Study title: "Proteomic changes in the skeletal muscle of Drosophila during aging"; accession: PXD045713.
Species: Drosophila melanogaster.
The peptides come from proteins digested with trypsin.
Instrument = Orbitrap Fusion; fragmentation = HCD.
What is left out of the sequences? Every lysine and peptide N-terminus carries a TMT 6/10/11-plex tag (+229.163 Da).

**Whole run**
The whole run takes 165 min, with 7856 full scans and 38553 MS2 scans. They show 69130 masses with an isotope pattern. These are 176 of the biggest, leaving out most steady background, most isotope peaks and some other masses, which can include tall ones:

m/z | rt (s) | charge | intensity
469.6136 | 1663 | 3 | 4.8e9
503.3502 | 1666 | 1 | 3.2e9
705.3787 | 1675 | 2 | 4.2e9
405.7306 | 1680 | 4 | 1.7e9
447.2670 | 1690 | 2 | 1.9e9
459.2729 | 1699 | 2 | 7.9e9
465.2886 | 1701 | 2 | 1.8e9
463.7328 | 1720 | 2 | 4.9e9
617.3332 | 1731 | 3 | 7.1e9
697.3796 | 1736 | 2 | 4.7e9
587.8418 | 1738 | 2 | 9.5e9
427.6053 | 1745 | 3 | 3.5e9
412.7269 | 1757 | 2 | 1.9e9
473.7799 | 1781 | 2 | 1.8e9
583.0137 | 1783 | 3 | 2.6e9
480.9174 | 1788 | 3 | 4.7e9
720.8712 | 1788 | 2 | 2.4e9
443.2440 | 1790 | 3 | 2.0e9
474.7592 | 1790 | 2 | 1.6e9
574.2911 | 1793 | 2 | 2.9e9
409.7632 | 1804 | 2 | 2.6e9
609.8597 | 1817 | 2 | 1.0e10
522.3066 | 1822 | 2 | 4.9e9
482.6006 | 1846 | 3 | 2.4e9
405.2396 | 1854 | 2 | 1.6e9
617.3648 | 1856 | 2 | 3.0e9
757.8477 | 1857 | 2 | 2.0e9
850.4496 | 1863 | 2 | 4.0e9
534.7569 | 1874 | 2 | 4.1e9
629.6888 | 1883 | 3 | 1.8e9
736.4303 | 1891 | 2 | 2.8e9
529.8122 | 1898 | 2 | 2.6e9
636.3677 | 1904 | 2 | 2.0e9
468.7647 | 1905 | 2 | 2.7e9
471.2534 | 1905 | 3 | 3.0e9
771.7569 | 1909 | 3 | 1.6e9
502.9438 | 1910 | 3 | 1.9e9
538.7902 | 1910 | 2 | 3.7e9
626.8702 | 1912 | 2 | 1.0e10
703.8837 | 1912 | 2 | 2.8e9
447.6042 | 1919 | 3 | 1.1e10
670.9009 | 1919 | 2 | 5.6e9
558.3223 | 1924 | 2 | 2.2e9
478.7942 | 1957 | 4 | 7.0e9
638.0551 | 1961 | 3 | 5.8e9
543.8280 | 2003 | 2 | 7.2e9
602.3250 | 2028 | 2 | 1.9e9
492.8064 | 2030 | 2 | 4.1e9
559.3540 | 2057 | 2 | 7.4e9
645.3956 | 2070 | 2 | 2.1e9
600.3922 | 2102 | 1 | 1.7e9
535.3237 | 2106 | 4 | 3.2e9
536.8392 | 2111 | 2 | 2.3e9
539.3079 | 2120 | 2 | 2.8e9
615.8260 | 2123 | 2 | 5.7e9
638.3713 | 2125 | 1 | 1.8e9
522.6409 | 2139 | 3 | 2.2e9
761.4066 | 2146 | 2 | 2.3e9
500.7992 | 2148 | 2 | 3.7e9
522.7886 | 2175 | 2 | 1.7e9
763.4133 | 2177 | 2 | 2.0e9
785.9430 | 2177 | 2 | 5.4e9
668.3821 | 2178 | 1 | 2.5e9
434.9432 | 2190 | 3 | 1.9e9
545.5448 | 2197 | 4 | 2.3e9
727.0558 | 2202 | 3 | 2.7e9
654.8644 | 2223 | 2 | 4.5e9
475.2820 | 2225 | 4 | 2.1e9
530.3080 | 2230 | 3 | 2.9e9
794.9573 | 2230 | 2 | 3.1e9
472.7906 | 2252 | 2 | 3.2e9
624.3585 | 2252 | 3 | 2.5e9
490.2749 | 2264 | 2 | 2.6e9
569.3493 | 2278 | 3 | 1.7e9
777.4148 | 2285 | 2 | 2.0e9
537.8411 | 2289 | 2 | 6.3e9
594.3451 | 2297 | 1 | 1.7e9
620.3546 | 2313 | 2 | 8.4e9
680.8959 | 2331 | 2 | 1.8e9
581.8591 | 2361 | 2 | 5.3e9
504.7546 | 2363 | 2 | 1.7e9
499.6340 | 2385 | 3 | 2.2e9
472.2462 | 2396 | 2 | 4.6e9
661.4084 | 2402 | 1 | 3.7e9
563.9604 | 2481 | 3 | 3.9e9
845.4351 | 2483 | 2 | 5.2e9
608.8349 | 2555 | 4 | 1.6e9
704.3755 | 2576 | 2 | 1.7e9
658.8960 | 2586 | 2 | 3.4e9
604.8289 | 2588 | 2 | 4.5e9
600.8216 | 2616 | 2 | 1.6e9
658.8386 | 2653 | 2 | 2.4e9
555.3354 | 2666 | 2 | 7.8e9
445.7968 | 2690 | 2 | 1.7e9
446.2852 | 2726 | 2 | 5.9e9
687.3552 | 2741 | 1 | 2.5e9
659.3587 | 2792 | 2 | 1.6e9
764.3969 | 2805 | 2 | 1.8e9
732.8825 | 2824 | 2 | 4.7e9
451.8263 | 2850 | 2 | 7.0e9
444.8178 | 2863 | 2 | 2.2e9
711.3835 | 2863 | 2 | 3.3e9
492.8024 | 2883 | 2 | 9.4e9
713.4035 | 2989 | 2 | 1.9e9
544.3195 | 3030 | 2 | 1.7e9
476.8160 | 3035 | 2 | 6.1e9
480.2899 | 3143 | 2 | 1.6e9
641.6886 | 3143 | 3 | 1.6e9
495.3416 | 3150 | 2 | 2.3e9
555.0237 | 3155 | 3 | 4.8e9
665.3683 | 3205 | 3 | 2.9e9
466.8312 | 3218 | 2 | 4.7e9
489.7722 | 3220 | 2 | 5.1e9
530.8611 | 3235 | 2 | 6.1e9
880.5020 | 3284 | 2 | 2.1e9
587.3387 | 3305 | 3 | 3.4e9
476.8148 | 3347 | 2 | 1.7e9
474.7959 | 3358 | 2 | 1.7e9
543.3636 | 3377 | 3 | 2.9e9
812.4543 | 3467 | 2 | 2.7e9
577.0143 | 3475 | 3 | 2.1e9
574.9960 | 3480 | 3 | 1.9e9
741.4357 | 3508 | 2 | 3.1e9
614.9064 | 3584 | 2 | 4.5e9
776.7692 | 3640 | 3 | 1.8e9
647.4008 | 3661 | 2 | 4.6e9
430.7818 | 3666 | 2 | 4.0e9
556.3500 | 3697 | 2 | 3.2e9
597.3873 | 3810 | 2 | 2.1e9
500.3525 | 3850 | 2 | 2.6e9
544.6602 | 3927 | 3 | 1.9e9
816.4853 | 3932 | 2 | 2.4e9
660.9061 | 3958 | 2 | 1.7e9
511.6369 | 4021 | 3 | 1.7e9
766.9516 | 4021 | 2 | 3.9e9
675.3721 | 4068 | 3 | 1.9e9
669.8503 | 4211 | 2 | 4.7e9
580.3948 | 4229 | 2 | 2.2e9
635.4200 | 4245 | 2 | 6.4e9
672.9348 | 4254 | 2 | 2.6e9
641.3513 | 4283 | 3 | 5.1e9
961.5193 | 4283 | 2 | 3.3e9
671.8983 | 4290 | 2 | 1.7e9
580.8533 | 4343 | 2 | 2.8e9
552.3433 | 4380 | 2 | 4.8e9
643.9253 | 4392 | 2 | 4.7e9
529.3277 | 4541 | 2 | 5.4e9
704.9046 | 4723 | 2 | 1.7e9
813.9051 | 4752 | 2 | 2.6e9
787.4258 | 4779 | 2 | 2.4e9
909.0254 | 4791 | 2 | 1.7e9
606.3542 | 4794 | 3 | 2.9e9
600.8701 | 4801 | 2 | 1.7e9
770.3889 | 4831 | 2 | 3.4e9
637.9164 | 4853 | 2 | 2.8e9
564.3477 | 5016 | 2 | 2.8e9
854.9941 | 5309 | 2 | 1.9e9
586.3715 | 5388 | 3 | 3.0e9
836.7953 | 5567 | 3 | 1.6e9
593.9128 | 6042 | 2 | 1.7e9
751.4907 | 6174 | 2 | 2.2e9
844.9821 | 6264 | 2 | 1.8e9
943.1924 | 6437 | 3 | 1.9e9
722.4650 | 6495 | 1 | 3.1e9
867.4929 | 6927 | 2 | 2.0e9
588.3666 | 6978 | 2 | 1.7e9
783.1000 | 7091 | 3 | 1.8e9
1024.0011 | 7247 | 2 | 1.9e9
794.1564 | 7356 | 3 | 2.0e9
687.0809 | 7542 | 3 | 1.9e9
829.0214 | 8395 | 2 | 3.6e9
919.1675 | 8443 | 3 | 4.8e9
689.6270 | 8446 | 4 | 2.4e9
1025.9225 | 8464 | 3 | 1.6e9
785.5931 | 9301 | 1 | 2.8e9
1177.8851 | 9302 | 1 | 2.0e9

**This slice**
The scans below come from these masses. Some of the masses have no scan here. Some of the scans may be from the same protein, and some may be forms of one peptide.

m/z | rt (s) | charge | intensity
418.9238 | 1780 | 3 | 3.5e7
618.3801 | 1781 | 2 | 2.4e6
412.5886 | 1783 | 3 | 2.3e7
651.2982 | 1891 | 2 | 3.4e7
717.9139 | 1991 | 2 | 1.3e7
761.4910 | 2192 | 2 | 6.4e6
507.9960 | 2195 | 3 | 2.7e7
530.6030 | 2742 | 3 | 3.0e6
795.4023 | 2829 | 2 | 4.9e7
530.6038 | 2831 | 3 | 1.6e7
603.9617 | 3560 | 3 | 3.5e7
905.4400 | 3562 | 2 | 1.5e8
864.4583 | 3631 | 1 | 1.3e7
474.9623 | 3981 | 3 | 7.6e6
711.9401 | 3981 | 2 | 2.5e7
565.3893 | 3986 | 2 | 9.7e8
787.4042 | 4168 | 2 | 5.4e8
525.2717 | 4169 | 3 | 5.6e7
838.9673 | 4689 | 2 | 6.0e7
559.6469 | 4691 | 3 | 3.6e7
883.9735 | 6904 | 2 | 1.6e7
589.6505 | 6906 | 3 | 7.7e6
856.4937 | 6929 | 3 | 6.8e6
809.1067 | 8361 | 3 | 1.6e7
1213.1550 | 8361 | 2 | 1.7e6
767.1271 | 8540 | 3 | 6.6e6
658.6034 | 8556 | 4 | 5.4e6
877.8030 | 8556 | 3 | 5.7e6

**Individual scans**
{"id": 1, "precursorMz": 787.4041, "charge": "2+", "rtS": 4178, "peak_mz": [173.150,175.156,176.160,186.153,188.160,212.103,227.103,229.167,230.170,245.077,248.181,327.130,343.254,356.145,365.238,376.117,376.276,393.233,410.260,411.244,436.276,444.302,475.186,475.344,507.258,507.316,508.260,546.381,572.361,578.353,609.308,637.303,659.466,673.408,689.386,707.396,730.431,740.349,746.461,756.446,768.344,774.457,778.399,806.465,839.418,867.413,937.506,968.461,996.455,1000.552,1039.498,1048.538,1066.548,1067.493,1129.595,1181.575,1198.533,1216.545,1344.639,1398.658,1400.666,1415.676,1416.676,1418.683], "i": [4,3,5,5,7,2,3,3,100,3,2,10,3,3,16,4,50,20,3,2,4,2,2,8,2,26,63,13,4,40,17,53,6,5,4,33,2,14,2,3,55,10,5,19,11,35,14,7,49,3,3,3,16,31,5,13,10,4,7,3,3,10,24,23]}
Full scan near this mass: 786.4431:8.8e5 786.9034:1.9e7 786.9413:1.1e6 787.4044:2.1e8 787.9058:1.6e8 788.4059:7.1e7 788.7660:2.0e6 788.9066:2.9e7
Call: YDEMVEAMK
Probability correct: 99%
Protein: 14-3-3 protein epsilon (14-3-3epsilon, P92177)
Fragment ions: y1 at 376.276; y2 at 507.316; y3 at 578.353; y4 at 707.396; y5 at 806.465; y6 at 937.506; y7 at 1066.548; y8 at 1181.575; b1 at 393.233; b2 at 508.260; b3 at 637.303; b4 at 768.344; b5 at 867.413; b6 at 996.455; b7 at 1067.493; b8 at 1198.533; y4-18 at 689.386; y7-18 at 1048.538; a1 at 365.238; a3 at 609.308; a4 at 740.349; a5 at 839.418; a6 at 968.461; a7 at 1039.498; p-18^2 at 778.399; internal DE at 245.077; internal DEM at 376.117; internal DEMV at 475.186; tag ion at 230.170

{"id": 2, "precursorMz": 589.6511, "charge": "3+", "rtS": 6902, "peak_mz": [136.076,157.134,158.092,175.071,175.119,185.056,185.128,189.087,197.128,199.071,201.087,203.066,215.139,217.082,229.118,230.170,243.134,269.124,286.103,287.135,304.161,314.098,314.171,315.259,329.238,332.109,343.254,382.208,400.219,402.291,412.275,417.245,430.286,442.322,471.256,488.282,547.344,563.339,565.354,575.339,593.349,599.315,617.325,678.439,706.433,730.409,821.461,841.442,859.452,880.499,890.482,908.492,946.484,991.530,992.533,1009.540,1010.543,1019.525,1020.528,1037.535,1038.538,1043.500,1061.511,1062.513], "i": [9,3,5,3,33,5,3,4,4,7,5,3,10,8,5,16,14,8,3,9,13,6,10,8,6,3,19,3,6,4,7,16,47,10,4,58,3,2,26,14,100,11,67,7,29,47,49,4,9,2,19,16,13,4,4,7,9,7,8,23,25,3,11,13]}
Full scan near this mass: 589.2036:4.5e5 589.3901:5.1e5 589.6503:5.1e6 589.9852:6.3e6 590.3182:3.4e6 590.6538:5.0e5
Call: LSYIDSELEALER
Probability correct: 99%
Protein: Eps15 homology domain containing protein-binding protein 1, isoform F (Ehbp1, A4UZL3)
Fragment ions: y1 at 175.119; y2 at 304.161; y3 at 417.245; y4 at 488.282; y5 at 617.325; y6 at 730.409; y7 at 859.452; y8 at 946.484; y9 at 1061.511; b1 at 343.254; b2 at 430.286; b3 at 593.349; b4 at 706.433; b5 at 821.461; b6 at 908.492; b7 at 1037.535; y1-17 at 158.092; y2-17 at 287.135; y3-17 at 400.219; y4-17 at 471.256; y5-18 at 599.315; y7-18 at 841.442; y9-18 at 1043.500; b2-18 at 412.275; b3-18 at 575.339; b6-18 at 890.482; b7-18 at 1019.525; a1 at 315.259; a2 at 402.291; a3 at 565.354; a4 at 678.439; a6 at 880.499; a7 at 1009.540; internal AL-28 at 157.134; internal DS-28 at 175.071; internal DS-18 at 185.056; internal AL at 185.128; internal SE-28 at 189.087; internal SE-18 at 199.071; internal EA at 201.087; internal DS at 203.066; internal EL-28 at 215.139; internal SE at 217.082; internal ID at 229.118; internal EL at 243.134; internal DSE-18 at 314.098; internal LEA at 314.171; internal DSE at 332.109; Imm-Y at 136.076; tag ion at 230.170; a7 M+1 at 1010.543; b7-18 M+1 at 1020.528; b7 M+1 at 1038.538; y9 M+1 at 1062.513

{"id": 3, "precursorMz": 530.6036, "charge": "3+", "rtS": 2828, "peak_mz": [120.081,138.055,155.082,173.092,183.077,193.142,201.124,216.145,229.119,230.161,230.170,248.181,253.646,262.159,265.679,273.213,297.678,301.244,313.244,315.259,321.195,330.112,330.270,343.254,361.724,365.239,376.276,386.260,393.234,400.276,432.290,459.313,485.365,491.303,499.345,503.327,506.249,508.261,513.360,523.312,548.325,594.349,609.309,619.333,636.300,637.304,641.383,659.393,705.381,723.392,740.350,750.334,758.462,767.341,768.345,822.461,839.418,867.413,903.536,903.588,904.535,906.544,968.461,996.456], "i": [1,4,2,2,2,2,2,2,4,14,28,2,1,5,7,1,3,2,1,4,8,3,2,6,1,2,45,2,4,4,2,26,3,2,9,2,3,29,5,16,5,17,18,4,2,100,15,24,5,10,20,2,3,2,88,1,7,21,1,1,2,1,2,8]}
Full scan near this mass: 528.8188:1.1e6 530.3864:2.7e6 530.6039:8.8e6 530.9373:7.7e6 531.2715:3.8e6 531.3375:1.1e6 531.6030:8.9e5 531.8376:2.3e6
Relative to scan 1, the neutral mass is about 16.00 Da heavier. Recurring here: scan 1's b1, b2, b3, b4, b5, b6 and y1. Moved by the same mass: that scan's y2 to 523.312, y3 to 594.349, y4 to 723.392, y5 to 822.461.
Call: YDEMVEAM(+15.99)K
Probability correct: 99%
Protein: 14-3-3 protein epsilon (14-3-3epsilon, P92177)
Fragment ions: y1 at 376.276; y2 at 523.312; y2^2 at 262.159; y3 at 594.349; y3^2 at 297.678; y4 at 723.392; y5 at 822.461; b1 at 393.234; b2 at 508.261; b3 at 637.304; b4 at 768.345; b5 at 867.413; b6 at 996.456; y2-64 at 459.313; y2-64^2 at 230.161; y2-17^2 at 253.646; y3-64^2 at 265.679; y4-64 at 659.393; y4-18 at 705.381; y5-64 at 758.462; b4-18 at 750.334; a1 at 365.239; a3 at 609.309; a4 at 740.350; a5 at 839.418; a6 at 968.461; internal VE-28 at 201.124; internal VE at 229.119; tag ion at 230.170

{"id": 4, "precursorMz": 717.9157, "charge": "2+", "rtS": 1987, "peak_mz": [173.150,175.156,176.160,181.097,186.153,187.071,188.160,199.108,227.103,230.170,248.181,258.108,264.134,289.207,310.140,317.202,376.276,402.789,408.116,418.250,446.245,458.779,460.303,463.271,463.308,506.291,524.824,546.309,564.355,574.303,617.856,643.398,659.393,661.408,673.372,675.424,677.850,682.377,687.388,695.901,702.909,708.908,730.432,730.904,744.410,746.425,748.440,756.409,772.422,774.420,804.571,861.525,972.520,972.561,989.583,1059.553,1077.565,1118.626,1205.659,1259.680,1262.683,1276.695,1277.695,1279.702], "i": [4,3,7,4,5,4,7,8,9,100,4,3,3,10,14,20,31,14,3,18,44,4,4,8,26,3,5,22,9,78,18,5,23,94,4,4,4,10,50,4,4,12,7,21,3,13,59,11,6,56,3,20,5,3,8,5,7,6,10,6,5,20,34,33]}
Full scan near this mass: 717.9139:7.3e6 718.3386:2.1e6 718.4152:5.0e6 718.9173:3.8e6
Call: SEQLSPTSK
Probability correct: 99%
Protein: Eps15 homology domain containing protein-binding protein 1, isoform F (Ehbp1, A4UZL3)
Fragment ions: y1 at 376.276; y2 at 463.308; y3 at 564.355; y4 at 661.408; y5 at 748.440; y6 at 861.525; y7 at 989.583; y8 at 1118.626; b1 at 317.202; b2 at 446.245; b3 at 574.303; b4 at 687.388; b5 at 774.420; b7 at 972.520; b8 at 1059.553; y4-18 at 643.398; y5-18 at 730.432; y7-17 at 972.561; b5-18 at 756.409; a1 at 289.207; a2 at 418.250; a3 at 546.309; a4 at 659.393; a5 at 746.425; p-18^2 at 708.908; internal PT-18 at 181.097; internal PT at 199.108; internal EQ at 258.108; tag ion at 230.170

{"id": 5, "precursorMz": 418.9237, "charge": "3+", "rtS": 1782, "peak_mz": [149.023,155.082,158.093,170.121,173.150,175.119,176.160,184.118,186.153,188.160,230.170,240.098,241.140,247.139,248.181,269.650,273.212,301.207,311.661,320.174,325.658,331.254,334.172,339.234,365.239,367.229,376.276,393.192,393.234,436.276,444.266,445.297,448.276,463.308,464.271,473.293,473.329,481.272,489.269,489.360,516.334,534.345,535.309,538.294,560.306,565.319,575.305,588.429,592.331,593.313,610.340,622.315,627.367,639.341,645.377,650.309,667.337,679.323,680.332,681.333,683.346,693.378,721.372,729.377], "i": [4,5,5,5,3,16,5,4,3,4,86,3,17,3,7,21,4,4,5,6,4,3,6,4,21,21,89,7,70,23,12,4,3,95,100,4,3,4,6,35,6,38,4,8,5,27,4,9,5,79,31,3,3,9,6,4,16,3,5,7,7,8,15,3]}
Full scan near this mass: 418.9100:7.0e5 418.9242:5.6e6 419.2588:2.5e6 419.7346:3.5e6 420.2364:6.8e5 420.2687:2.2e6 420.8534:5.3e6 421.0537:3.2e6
Call: HNGEVLK
Probability correct: 98%
Protein: Contactin (Cont, Q9VN14)
Fragment ions: y1 at 376.276; y2 at 489.360; y3 at 588.429; b1 at 367.229; b1^2 at 184.118; b2 at 481.272; b2^2 at 241.140; b3 at 538.294; b3^2 at 269.650; b4 at 667.337; b4^2 at 334.172; b4-17 at 650.309; b4-17^2 at 325.658; a1 at 339.234; a4 at 639.341; tag ion at 230.170

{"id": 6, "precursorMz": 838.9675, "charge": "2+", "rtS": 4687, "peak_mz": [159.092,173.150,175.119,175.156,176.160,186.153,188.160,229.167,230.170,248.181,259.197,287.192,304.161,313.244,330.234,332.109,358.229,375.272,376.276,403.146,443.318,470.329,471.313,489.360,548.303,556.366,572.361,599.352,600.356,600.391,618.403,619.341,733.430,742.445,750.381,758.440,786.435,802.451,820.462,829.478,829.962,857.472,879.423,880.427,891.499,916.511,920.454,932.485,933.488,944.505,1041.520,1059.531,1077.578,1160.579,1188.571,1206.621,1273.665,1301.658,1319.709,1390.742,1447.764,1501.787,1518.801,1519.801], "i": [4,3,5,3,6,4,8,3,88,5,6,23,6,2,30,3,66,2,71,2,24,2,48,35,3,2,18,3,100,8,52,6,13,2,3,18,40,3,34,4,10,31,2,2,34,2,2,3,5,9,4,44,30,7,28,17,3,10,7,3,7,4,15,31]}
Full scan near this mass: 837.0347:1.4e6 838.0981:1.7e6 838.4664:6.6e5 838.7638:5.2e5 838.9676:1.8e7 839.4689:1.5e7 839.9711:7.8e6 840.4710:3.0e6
Call: GAIEWASDEIK
Probability correct: 99%
Protein: Contactin (Cont, Q9VN14)
Fragment ions: y1 at 376.276; y2 at 489.360; y3 at 618.403; y4 at 733.430; y5 at 820.462; y6 at 891.499; y7 at 1077.578; y8 at 1206.621; y9 at 1319.709; y10 at 1390.742; b1 at 287.192; b2 at 358.229; b3 at 471.313; b4 at 600.356; b5 at 786.435; b6 at 857.472; b7 at 944.505; b8 at 1059.531; b9 at 1188.571; b10 at 1301.658; y3-18 at 600.391; y5-18 at 802.451; b8-18 at 1041.520; a1 at 259.197; a2 at 330.234; a3 at 443.318; a4 at 572.361; a5 at 758.440; a6 at 829.478; a7 at 916.511; a9 at 1160.579; a10 at 1273.665; p-18^2 at 829.962; internal SDE at 332.109; internal ASDE at 403.146; Imm-W at 159.092; tag ion at 230.170

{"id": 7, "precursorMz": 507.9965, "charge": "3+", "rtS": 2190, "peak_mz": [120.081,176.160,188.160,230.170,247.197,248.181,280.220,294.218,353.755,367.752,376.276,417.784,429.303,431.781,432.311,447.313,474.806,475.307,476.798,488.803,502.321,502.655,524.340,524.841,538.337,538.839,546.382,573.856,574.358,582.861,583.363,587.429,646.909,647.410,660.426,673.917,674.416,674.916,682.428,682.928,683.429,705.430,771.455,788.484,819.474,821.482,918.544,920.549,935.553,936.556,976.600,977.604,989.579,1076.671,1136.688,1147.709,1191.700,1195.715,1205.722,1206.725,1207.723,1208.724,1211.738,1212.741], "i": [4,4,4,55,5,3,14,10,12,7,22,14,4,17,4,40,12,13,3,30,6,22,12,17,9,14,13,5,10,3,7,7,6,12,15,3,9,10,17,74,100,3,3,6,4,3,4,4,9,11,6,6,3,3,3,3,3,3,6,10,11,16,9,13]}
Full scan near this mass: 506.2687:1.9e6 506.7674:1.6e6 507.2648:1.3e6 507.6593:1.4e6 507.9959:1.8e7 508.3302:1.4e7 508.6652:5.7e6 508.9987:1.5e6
Call: KFQNVAK
Probability correct: 99%
Protein: Heat shock protein 83 (Gp93, Q9VAY2)
Fragment ions: y1 at 376.276; y2 at 447.313; y3 at 546.382; y4 at 660.426; y5 at 788.484; y6 at 935.553; b1 at 587.429; b1^2 at 294.218; b2^2 at 367.752; b3^2 at 431.781; b4 at 976.600; b4^2 at 488.803; b5^2 at 538.337; b6^2 at 573.856; y2-18 at 429.303; y5-17 at 771.455; p-17^3 at 502.321; Imm-F at 120.081; tag ion at 230.170; y6 M+1 at 936.556; b4 M+1 at 977.604

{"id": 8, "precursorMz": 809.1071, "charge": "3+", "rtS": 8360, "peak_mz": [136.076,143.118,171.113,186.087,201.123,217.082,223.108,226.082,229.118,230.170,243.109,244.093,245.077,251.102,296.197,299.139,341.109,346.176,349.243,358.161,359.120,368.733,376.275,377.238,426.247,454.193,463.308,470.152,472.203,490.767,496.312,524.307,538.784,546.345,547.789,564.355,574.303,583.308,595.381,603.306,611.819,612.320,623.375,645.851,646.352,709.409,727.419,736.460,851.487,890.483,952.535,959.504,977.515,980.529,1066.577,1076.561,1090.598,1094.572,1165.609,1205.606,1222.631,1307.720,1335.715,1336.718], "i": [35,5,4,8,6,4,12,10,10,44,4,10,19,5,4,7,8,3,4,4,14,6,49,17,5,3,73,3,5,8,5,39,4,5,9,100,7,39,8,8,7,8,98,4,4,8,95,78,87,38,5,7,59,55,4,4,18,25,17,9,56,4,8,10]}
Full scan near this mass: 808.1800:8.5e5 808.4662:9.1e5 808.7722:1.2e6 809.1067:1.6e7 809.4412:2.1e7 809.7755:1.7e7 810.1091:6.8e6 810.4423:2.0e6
Call: FFVLDENAGLLSYYTSK
Probability correct: 99%
Protein: Oxysterol-binding protein (CG1513-RA, D3DMG7)
Fragment ions: y1 at 376.275; y2 at 463.308; y3 at 564.355; y4 at 727.419; y5 at 890.483; y6 at 977.515; y7 at 1090.598; b1 at 377.238; b2 at 524.307; b3 at 623.375; b4 at 736.460; b5 at 851.487; b6 at 980.529; b7 at 1094.572; b8 at 1165.609; b9 at 1222.631; b10 at 1335.715; y3-18 at 546.345; y4-18 at 709.409; y6-18 at 959.504; b7-18 at 1076.561; b9-17 at 1205.606; a1 at 349.243; a2 at 496.312; a3 at 595.381; a6 at 952.535; a7 at 1066.577; a10 at 1307.720; internal GL-28 at 143.118; internal GL at 171.113; internal NA at 186.087; internal LS at 201.123; internal DE-28 at 217.082; internal SY-28 at 223.108; internal EN-18 at 226.082; internal LD at 229.118; internal NAG at 243.109; internal EN at 244.093; internal DE at 245.077; internal SY at 251.102; internal DEN-18 at 341.109; internal LDE at 358.161; internal DEN at 359.120; internal LDEN at 472.203; Imm-Y at 136.076; tag ion at 230.170; b10 M+1 at 1336.718

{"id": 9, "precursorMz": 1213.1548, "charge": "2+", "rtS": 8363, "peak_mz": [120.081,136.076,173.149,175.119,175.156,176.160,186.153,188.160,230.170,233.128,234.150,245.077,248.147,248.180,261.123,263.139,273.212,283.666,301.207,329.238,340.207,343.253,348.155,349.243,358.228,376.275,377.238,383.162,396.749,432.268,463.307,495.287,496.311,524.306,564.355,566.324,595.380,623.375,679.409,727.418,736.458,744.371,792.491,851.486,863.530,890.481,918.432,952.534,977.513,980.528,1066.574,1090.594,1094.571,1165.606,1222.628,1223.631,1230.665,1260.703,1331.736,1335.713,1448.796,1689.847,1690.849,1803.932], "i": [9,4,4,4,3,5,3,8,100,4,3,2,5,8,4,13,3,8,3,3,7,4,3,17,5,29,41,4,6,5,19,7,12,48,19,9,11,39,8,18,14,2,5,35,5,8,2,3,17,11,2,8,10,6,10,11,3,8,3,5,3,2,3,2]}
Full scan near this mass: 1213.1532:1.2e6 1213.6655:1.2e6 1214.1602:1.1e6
The same neutral mass as scan 8, at another charge and at about the same time. Recurring here: scan 8's b10, y1, y2, y3, y4, y5, y6 and y7.
Call: FFVLDENAGLLSYYTSK
Probability correct: 99%
Protein: Oxysterol-binding protein (CG1513-RA, D3DMG7)
Fragment ions: y1 at 376.275; y2 at 463.307; y3 at 564.355; y4 at 727.418; y5 at 890.481; y6 at 977.513; y7 at 1090.594; y9 at 1260.703; y10 at 1331.736; y13 at 1689.847; b1 at 377.238; b2 at 524.306; b3 at 623.375; b4 at 736.458; b5 at 851.486; b6 at 980.528; b7 at 1094.571; b8 at 1165.606; b9 at 1222.628; b10 at 1335.713; b11 at 1448.796; a1 at 349.243; a2 at 496.311; a3 at 595.380; a6 at 952.534; a7 at 1066.574; internal DE at 245.077; Imm-F at 120.081; Imm-Y at 136.076; tag ion at 230.170; b9 M+1 at 1223.631; y13 M+1 at 1690.849

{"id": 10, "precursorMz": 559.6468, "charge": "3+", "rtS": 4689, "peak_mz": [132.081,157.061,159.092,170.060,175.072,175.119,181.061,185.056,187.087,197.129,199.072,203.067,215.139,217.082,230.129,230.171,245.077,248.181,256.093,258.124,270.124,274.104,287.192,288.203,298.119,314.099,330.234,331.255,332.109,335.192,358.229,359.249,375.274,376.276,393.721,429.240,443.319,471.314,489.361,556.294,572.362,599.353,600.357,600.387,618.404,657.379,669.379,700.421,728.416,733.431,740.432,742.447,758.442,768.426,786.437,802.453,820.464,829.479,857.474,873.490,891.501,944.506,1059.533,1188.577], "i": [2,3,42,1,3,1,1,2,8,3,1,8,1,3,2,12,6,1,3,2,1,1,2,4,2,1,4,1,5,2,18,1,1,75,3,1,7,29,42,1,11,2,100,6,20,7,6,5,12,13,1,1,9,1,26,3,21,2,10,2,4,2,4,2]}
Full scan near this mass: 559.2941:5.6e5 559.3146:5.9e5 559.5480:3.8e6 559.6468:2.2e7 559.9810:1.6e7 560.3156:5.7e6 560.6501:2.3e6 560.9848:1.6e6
Same neutral mass as scan 6, in a different charge state and at about the same time. Recurring here: scan 6's b8, b9, y1, y2, y3, y4, y5 and y6.
Call: GAIEWASDEIK
Probability correct: 99%
Protein: Contactin (Cont, Q9VN14)
Fragment ions: y1 at 376.276; y2 at 489.361; y3 at 618.404; y4 at 733.431; y5 at 820.464; y6 at 891.501; b1 at 287.192; b2 at 358.229; b3 at 471.314; b4 at 600.357; b5 at 786.437; b6 at 857.474; b7 at 944.506; b8 at 1059.533; b9 at 1188.577; y1-17 at 359.249; y5-18 at 802.453; y6-18 at 873.490; b5-18 at 768.426; a2 at 330.234; a3 at 443.319; a4 at 572.362; a5 at 758.442; a6 at 829.479; internal SD-28 at 175.072; internal SD-18 at 185.056; internal SD at 203.067; internal DE-28 at 217.082; internal WA-28 at 230.129; internal DE at 245.077; internal ASD-18 at 256.093; internal WA at 258.124; internal ASD at 274.104; internal SDE-18 at 314.099; internal SDE at 332.109; Imm-W at 159.092; tag ion at 230.171

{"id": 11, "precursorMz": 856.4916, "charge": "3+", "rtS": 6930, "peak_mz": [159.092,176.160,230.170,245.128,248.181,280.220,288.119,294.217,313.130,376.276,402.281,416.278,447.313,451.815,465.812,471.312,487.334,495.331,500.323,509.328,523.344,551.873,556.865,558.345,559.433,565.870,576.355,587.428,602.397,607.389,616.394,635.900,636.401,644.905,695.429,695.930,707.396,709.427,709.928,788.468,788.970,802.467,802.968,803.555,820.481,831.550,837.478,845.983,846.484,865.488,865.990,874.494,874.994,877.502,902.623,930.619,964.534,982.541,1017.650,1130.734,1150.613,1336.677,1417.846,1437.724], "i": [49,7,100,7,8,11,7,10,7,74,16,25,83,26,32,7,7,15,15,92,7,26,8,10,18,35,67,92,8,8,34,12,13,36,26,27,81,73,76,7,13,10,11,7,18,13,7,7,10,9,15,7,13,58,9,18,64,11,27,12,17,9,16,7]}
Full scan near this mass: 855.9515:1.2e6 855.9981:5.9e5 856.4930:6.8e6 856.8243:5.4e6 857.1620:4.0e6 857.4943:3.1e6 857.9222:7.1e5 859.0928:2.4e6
Call: KPFVSITGEWSGLMEAK
Probability correct: 99%
Protein: Oxysterol-binding protein (CG1513-RA, D3DMG7)
Fragment ions: y1 at 376.276; y2 at 447.313; y3 at 576.355; y4 at 707.396; y5 at 820.481; y6 at 877.502; y7 at 964.534; y8 at 1150.613; y10 at 1336.677; y11 at 1437.724; b1 at 587.428; b1^2 at 294.217; b3 at 831.550; b3^2 at 416.278; b4 at 930.619; b4^2 at 465.812; b5 at 1017.650; b5^2 at 509.328; b6 at 1130.734; b6^2 at 565.870; b7^2 at 616.394; b8^2 at 644.905; b9 at 1417.846; b9^2 at 709.427; b10^2 at 802.467; b11^2 at 845.983; b12^2 at 874.494; y3-18 at 558.345; b5-18^2 at 500.323; b6-18^2 at 556.865; b7-18^2 at 607.389; b8-18^2 at 635.900; b12-18^2 at 865.488; a1 at 559.433; a3 at 803.555; a4 at 902.623; internal PF at 245.128; internal TGE at 288.119; Imm-W at 159.092; tag ion at 230.170; b8-18^2 M+1 at 636.401; b9^2 M+1 at 709.928; b10^2 M+1 at 802.968; b11^2 M+1 at 846.484; b12-18^2 M+1 at 865.990; b12^2 M+1 at 874.994

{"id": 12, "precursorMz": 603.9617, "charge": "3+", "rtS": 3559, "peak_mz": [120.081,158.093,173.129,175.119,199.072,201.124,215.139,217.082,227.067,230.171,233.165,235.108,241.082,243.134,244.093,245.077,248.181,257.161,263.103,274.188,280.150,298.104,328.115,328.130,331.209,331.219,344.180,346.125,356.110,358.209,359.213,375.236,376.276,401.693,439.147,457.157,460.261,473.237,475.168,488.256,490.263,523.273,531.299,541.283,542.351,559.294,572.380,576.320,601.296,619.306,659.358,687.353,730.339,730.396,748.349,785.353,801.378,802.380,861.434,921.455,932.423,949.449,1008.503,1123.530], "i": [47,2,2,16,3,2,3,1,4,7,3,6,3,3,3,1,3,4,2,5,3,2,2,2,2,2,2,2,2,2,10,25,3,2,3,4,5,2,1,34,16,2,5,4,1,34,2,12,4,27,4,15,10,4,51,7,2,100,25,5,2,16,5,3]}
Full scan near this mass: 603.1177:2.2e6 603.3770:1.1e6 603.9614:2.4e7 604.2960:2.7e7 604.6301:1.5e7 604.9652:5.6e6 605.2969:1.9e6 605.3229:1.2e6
Call: EEAQDFLEEDTVR
Probability correct: 99%
Protein: Heat shock protein 83 (Gp93, Q9VAY2)
Fragment ions: y1 at 175.119; y2 at 274.188; y3 at 375.236; y4 at 490.263; y5 at 619.306; y6 at 748.349; y7 at 861.434; y8 at 1008.503; y9 at 1123.530; b1 at 359.213; b2 at 488.256; b3 at 559.294; b4 at 687.353; b5 at 802.380; b6 at 949.449; y1-17 at 158.093; y2-17 at 257.161; y3-17 at 358.209; y4-17 at 473.237; y5-18 at 601.296; y6-18 at 730.339; b3-18 at 541.283; b5-17 at 785.353; b6-17 at 932.423; a1 at 331.219; a2 at 460.261; a3 at 531.299; a4 at 659.358; a6 at 921.455; internal TV-28 at 173.129; internal DT-18 at 199.072; internal TV at 201.124; internal LE-28 at 215.139; internal DT at 217.082; internal ED-18 at 227.067; internal DF-28 at 235.108; internal LE at 243.134; internal QD at 244.093; internal ED at 245.077; internal DF at 263.103; internal EDT-18 at 328.115; internal EDT at 346.125; internal EEDT at 475.168; Imm-F at 120.081; tag ion at 230.171

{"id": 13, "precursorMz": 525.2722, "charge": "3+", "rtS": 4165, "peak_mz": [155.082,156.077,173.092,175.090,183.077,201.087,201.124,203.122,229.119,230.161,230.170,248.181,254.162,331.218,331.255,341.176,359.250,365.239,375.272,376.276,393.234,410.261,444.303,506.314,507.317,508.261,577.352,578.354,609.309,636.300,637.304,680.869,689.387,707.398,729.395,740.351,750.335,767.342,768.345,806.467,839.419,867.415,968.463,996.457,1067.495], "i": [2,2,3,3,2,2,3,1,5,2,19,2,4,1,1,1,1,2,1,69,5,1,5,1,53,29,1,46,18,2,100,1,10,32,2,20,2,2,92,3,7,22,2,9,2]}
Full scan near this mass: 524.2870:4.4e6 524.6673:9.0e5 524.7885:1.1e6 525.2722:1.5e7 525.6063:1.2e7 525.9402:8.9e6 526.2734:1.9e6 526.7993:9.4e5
Same neutral mass as scan 1, in a different charge state and at about the same time. The peaks in common include scan 1's b5, b6, b7, y1, y2, y3, y4 and y5.
Call: YDEMVEAMK
Probability correct: 99%
Protein: 14-3-3 protein epsilon (14-3-3epsilon, P92177)
Fragment ions: y1 at 376.276; y2 at 507.317; y2^2 at 254.162; y3 at 578.354; y4 at 707.398; y5 at 806.467; b1 at 393.234; b2 at 508.261; b3 at 637.304; b4 at 768.345; b5 at 867.415; b6 at 996.457; b7 at 1067.495; y1-17 at 359.250; y4-18 at 689.387; b4-18 at 750.335; a1 at 365.239; a3 at 609.309; a4 at 740.351; a5 at 839.419; a6 at 968.463; internal EA-28 at 173.092; internal EA-18 at 183.077; internal EA at 201.087; internal VE-28 at 201.124; internal VE at 229.119; tag ion at 230.170

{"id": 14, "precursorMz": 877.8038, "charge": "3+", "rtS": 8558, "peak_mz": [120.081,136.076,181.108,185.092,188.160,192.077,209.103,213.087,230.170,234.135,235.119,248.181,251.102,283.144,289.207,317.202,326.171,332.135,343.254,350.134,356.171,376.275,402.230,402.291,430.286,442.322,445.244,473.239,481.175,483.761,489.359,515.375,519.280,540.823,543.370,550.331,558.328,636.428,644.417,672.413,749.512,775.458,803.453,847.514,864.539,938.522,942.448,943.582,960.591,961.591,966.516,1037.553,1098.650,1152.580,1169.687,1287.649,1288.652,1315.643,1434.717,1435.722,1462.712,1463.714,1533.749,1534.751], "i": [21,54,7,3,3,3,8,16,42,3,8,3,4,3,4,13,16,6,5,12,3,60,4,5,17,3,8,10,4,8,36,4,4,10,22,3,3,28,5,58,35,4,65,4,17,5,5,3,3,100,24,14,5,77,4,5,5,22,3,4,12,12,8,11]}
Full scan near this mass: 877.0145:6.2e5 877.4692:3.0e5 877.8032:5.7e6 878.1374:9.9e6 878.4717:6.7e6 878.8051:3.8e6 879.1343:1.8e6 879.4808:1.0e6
Call: SLLEMYADYFAHPDLFIK
Probability correct: 99%
Protein: Oxysterol-binding protein (CG1513-RA, D3DMG7)
Fragment ions: y1 at 376.275; y2 at 489.359; y3 at 636.428; y4 at 749.512; y5 at 864.539; y6 at 961.591; y7 at 1098.650; y8 at 1169.687; b1 at 317.202; b2 at 430.286; b3 at 543.370; b4 at 672.413; b5 at 803.453; b6 at 966.516; b7 at 1037.553; b8 at 1152.580; b9 at 1315.643; b10 at 1462.712; b11 at 1533.749; y5-17 at 847.514; y6-18 at 943.582; y7-18^2 at 540.823; a1 at 289.207; a2 at 402.291; a3 at 515.375; a4 at 644.417; a5 at 775.458; a6 at 938.522; a9 at 1287.649; a10 at 1434.717; internal AH-28 at 181.108; internal PD-28 at 185.092; internal AH at 209.103; internal PD at 213.087; internal HP at 235.119; internal PDL at 326.171; internal YAD at 350.134; internal FAH at 356.171; internal PDLF at 473.239; internal MYAD at 481.175; Imm-F at 120.081; Imm-Y at 136.076; tag ion at 230.170; a9 M+1 at 1288.652; a10 M+1 at 1435.722; b10 M+1 at 1463.714; b11 M+1 at 1534.751

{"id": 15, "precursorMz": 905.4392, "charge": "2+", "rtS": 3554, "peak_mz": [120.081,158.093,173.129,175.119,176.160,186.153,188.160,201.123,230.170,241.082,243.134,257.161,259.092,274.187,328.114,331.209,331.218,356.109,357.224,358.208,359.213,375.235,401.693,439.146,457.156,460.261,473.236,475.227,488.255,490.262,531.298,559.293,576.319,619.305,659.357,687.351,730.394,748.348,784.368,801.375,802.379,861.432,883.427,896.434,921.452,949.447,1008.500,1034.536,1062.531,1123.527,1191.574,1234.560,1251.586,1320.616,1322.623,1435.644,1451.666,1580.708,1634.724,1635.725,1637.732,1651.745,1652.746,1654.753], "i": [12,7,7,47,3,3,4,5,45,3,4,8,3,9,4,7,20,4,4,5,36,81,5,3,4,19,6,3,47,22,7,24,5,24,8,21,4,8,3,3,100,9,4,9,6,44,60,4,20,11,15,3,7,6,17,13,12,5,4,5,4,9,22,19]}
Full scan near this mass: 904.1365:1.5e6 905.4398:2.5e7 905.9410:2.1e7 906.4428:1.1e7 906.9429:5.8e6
The same neutral mass as scan 12, in a different charge state and at about the same time. Shared peaks include that scan's y2, y3, y4, y5, y6, y7, y8 and y9.
Call: EEAQDFLEEDTVR
Probability correct: 99%
Protein: Heat shock protein 83 (Gp93, Q9VAY2)
Fragment ions: y1 at 175.119; y2 at 274.187; y3 at 375.235; y4 at 490.262; y5 at 619.305; y6 at 748.348; y7 at 861.432; y8 at 1008.500; y9 at 1123.527; y10 at 1251.586; y11 at 1322.623; y12 at 1451.666; b1 at 359.213; b2 at 488.255; b3 at 559.293; b4 at 687.351; b5 at 802.379; b6 at 949.447; b7 at 1062.531; b8 at 1191.574; b9 at 1320.616; b10 at 1435.644; y1-17 at 158.093; y2-17 at 257.161; y3-18 at 357.224; y3-17 at 358.208; y4-17 at 473.236; y10-17 at 1234.560; b5-18 at 784.368; a1 at 331.218; a2 at 460.261; a3 at 531.298; a4 at 659.357; a6 at 921.452; a7 at 1034.536; p-18^2 at 896.434; internal TV-28 at 173.129; internal TV at 201.123; internal EE-18 at 241.082; internal LE at 243.134; internal EE at 259.092; Imm-F at 120.081; tag ion at 230.170

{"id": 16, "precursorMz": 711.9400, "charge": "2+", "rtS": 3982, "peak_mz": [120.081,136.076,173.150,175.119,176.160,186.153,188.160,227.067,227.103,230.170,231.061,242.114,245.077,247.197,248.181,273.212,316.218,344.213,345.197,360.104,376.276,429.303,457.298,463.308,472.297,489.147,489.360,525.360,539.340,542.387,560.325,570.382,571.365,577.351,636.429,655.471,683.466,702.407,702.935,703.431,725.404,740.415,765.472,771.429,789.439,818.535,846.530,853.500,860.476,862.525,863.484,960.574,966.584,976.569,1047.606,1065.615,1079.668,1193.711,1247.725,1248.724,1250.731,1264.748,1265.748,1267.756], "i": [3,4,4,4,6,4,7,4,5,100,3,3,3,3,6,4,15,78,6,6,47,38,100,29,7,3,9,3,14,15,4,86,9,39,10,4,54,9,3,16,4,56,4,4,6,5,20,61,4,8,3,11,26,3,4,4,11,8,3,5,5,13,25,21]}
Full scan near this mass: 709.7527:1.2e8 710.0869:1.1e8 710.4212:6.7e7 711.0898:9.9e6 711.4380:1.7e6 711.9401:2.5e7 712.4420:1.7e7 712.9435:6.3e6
Call: NLILYNSK
Probability correct: 99%
Protein: Eps15 homology domain containing protein-binding protein 1, isoform F (Ehbp1, A4UZL3)
Fragment ions: y1 at 376.276; y2 at 463.308; y3 at 577.351; y4 at 740.415; y5 at 853.500; y6 at 966.584; y7 at 1079.668; b1 at 344.213; b2 at 457.298; b3 at 570.382; b4 at 683.466; b5 at 846.530; b6 at 960.574; b7 at 1047.606; y3-17 at 560.325; a1 at 316.218; a2 at 429.303; a3 at 542.387; a4 at 655.471; a5 at 818.535; p-18^2 at 702.935; p-17^2 at 703.431; Imm-Y at 136.076; tag ion at 230.170

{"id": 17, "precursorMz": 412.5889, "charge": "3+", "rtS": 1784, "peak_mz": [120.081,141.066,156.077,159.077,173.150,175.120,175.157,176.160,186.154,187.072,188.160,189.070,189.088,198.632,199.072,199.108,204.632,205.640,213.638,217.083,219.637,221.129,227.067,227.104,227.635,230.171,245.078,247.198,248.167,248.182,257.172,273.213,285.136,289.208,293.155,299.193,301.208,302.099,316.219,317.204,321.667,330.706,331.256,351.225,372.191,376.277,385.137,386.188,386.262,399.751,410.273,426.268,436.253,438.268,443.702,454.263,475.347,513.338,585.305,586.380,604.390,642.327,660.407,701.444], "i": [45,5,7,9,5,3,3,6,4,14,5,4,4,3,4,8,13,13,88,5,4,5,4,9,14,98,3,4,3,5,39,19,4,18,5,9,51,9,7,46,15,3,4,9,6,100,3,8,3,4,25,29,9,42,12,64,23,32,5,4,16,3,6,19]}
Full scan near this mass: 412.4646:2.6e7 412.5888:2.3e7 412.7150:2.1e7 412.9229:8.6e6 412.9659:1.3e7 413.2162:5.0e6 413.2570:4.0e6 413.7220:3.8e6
Call: AHPPEVK
Probability correct: 99%
Protein: Probable small nuclear ribonucleoprotein G (SNRPG, Q9VXE0)
Fragment ions: y1 at 376.277; y2 at 475.347; y3 at 604.390; y4 at 701.444; y4^2 at 351.225; y5^2 at 399.751; b1 at 301.208; b2 at 438.268; b2^2 at 219.637; y3-18 at 586.380; a1 at 273.213; a2 at 410.273; tag ion at 230.171

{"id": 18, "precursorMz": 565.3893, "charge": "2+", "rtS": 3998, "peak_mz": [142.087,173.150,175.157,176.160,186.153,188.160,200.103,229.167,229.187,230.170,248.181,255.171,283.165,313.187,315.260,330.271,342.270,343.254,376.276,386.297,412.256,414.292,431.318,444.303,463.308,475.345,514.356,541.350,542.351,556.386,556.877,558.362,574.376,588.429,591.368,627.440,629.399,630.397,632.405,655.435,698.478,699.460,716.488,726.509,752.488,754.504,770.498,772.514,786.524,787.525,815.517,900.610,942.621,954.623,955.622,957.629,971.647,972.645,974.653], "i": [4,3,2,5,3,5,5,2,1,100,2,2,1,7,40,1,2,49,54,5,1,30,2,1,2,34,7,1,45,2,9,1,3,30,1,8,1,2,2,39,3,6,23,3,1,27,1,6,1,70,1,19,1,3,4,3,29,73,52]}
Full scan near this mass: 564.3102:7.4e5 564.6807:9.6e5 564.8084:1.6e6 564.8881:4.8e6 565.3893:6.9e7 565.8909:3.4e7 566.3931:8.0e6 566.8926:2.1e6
Call: LAAGLVK
Probability correct: 60%
Runners-up: LAAGVLK, 5%
Fragment ions, taking the likeliest candidate: y1 at 376.276; y2 at 475.345; y3 at 588.429; y5 at 716.488; y6 at 787.525; b1 at 343.254; b2 at 414.292; b4 at 542.351; b5 at 655.435; b6 at 754.504; y4-18 at 627.440; y5-17 at 699.460; y6-17 at 770.498; a1 at 315.260; a2 at 386.297; a4 at 514.356; a6 at 726.509; p-18^2 at 556.386; p-17^2 at 556.877; internal AAG at 200.103; internal AAGL at 313.187; tag ion at 230.170

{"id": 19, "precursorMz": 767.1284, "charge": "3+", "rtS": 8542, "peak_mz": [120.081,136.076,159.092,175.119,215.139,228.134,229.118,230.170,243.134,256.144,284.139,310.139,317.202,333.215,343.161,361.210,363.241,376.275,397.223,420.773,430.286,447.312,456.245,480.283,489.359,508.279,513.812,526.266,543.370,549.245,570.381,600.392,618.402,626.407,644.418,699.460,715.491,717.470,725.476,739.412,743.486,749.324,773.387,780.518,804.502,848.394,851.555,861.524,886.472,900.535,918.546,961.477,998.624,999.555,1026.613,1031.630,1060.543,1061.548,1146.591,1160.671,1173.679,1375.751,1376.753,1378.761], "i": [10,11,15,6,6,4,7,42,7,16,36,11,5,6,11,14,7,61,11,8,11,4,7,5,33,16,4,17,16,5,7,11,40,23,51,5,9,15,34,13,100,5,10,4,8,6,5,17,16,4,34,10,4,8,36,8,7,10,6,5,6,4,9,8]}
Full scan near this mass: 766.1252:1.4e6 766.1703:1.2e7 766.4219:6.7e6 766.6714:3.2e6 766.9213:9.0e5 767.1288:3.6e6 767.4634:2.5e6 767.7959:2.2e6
Call: SILTVPWIELGGSVEIK
Probability correct: 99%
Protein: Oxysterol-binding protein (CG1513-RA, D3DMG7)
Fragment ions: y1 at 376.275; y2 at 489.359; y3 at 618.402; y4 at 717.470; y5 at 804.502; y6 at 861.524; y7 at 918.546; y8 at 1031.630; y9 at 1160.671; b1 at 317.202; b2 at 430.286; b3 at 543.370; b4 at 644.418; b5 at 743.486; b7 at 1026.613; y3-18 at 600.392; y4-18 at 699.460; y7-18 at 900.535; b4-18 at 626.407; b5-18 at 725.476; a5 at 715.491; a7 at 998.624; internal LT at 215.139; internal LGG at 228.134; internal VE at 229.118; internal IE at 243.134; internal PW-28 at 256.144; internal PW at 284.139; internal PWI at 397.223; internal PWIE at 526.266; Imm-W at 159.092; tag ion at 230.170

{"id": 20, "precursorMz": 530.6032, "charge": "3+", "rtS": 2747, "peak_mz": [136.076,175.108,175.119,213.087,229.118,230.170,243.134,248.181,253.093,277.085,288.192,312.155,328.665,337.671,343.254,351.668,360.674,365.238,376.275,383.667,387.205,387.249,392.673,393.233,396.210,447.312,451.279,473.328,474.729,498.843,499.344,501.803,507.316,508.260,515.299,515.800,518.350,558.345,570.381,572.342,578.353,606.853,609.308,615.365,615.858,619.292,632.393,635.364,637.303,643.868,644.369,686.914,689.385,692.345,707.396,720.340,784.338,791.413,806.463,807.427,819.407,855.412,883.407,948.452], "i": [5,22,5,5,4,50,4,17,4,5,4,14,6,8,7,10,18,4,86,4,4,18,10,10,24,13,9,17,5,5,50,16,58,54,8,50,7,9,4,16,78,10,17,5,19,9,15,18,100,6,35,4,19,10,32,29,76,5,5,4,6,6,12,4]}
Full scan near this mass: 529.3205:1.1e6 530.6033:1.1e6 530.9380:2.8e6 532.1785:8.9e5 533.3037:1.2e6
Same precursor as scan 3. A modification may sit on another residue here, which would move the fragments between the two sites. Shared peaks include scan 3's b1, b2, b3 and y1.
Call: YDEM(+15.99)VEAMK
Probability correct: 99%
Protein: 14-3-3 protein epsilon (14-3-3epsilon, P92177)
Fragment ions: y1 at 376.275; y2 at 507.316; y3 at 578.353; y4 at 707.396; y5 at 806.463; b1 at 393.233; b2 at 508.260; b3 at 637.303; b4 at 784.338; b5 at 883.407; y4-18 at 689.385; b3-18 at 619.292; b4-64 at 720.340; b5-64 at 819.407; b6-64 at 948.452; a1 at 365.238; a3 at 609.308; a5 at 855.412; internal VE at 229.118; internal EM(+15.99) at 277.085; Imm-Y at 136.076; tag ion at 230.170

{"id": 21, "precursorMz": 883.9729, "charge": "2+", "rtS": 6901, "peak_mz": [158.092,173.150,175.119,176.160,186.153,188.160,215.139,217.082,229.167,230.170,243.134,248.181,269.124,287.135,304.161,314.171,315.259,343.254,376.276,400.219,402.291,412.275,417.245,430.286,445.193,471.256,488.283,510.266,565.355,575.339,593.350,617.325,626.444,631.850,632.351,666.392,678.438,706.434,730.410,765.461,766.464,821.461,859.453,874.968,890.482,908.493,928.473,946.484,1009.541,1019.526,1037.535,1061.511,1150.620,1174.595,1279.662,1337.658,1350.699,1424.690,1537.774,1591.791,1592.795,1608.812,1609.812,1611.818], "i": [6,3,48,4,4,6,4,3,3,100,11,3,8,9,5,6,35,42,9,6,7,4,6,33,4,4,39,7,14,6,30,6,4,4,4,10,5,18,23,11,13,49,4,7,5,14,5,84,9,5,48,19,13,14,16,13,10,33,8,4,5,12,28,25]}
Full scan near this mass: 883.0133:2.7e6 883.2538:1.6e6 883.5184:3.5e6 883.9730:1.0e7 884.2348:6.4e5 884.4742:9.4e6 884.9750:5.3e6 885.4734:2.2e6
The same neutral mass as scan 2, at another charge and at about the same time. Shared peaks include scan 2's y2, y3, y4, y5, y6, y7, y8 and y9.
Call: LSYIDSELEALER
Probability correct: 99%
Protein: Eps15 homology domain containing protein-binding protein 1, isoform F (Ehbp1, A4UZL3)
Fragment ions: y1 at 175.119; y2 at 304.161; y3 at 417.245; y4 at 488.283; y5 at 617.325; y6 at 730.410; y7 at 859.453; y8 at 946.484; y9 at 1061.511; y10 at 1174.595; y11 at 1337.658; y12 at 1424.690; b1 at 343.254; b2 at 430.286; b3 at 593.350; b4 at 706.434; b5 at 821.461; b6 at 908.493; b7 at 1037.535; b8 at 1150.620; b9 at 1279.662; b10 at 1350.699; y1-17 at 158.092; y2-17 at 287.135; y3-17 at 400.219; y4-17 at 471.256; y8-18 at 928.473; b2-18 at 412.275; b3-18 at 575.339; b6-18 at 890.482; b7-18 at 1019.526; a1 at 315.259; a2 at 402.291; a3 at 565.355; a4 at 678.438; a7 at 1009.541; p-18^2 at 874.968; internal EL-28 at 215.139; internal SE at 217.082; internal EL at 243.134; internal LEA at 314.171; internal IDSE at 445.193; tag ion at 230.170

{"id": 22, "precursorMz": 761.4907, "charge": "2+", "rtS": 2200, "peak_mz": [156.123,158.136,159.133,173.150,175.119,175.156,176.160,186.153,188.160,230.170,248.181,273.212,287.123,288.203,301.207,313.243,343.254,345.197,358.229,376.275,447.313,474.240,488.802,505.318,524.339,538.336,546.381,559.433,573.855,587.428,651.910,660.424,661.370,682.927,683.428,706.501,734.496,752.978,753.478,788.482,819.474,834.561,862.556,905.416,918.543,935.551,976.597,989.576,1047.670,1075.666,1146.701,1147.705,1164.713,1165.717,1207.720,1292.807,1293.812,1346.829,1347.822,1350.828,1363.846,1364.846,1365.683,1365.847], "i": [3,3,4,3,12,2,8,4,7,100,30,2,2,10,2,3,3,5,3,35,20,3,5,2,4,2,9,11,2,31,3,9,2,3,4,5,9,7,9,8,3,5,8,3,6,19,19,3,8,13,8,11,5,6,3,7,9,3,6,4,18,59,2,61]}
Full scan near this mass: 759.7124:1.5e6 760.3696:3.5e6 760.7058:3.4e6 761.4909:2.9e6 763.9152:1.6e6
Same neutral mass as scan 7, in a different charge state and at about the same time. Recurring here: scan 7's b5^2, b6^2, y1, y2, y3, y4, y5 and y6.
Call: KFQNVAK
Probability correct: 99%
Protein: Heat shock protein 83 (Gp93, Q9VAY2)
Fragment ions: y1 at 376.275; y2 at 447.313; y3 at 546.381; y4 at 660.424; y5 at 788.482; y6 at 935.551; b1 at 587.428; b2 at 734.496; b3 at 862.556; b4 at 976.597; b4^2 at 488.802; b5 at 1075.666; b5^2 at 538.336; b6 at 1146.701; b6^2 at 573.855; a1 at 559.433; a2 at 706.501; a3 at 834.561; a5 at 1047.670; p-17^2 at 752.978; tag ion at 230.170; p-17^2 M+1 at 753.478; b6 M+1 at 1147.705

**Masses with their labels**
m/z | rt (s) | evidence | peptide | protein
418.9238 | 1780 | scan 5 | HNGEVLK | Cont
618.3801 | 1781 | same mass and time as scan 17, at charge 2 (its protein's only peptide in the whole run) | AHPPEVK | SNRPG (rests on one peptide)
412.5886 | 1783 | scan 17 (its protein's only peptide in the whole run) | AHPPEVK | SNRPG (rests on one peptide)
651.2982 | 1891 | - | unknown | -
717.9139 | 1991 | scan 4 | SEQLSPTSK | Ehbp1
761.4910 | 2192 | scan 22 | KFQNVAK | Gp93
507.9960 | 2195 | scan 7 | KFQNVAK | Gp93
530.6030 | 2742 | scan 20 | YDEM(+15.99)VEAMK | 14-3-3epsilon
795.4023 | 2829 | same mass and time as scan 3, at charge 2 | YDEMVEAM(+15.99)K | 14-3-3epsilon
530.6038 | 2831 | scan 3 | YDEMVEAM(+15.99)K | 14-3-3epsilon
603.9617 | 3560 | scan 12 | EEAQDFLEEDTVR | Gp93
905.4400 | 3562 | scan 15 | EEAQDFLEEDTVR | Gp93
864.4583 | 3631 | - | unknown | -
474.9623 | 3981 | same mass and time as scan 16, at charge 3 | NLILYNSK | Ehbp1
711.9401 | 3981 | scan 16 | NLILYNSK | Ehbp1
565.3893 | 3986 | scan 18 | LAAGLVK (uncertain) | -
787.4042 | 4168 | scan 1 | YDEMVEAMK | 14-3-3epsilon
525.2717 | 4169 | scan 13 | YDEMVEAMK | 14-3-3epsilon
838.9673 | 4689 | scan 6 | GAIEWASDEIK | Cont
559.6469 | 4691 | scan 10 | GAIEWASDEIK | Cont
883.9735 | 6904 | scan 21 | LSYIDSELEALER | Ehbp1
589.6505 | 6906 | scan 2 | LSYIDSELEALER | Ehbp1
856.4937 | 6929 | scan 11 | KPFVSITGEWSGLMEAK | Oxysterol-binding protein (D3DMG7)
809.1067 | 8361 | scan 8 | FFVLDENAGLLSYYTSK | Oxysterol-binding protein (D3DMG7)
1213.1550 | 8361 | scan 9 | FFVLDENAGLLSYYTSK | Oxysterol-binding protein (D3DMG7)
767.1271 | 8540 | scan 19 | SILTVPWIELGGSVEIK | Oxysterol-binding protein (D3DMG7)
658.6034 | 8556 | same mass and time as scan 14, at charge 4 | SLLEMYADYFAHPDLFIK | Oxysterol-binding protein (D3DMG7)
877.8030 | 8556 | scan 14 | SLLEMYADYFAHPDLFIK | Oxysterol-binding protein (D3DMG7)

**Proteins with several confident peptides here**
- Scans 2, 4, 16 and 21: 3 peptides of Eps15 homology domain containing protein-binding protein 1, isoform F (Ehbp1, A4UZL3). These scans cover residues 621-629, 634-641 and 799-811 of its 1141 residues.
- Scans 5, 6 and 10: 2 peptides of Contactin (Cont, Q9VN14). These scans cover residues 886-892 and 1094-1104 of its 1390 residues.
- Scans 7, 12, 15 and 22: 2 peptides of Heat shock protein 83 (Gp93, Q9VAY2). These scans cover residues 253-265 and 584-590 of its 787 residues.
- Scans 8, 9, 11, 14 and 19: 4 peptides of Oxysterol-binding protein (CG1513-RA, D3DMG7). These scans cover residues 42-58, 446-463, 607-623 and 659-675 of its 784 residues.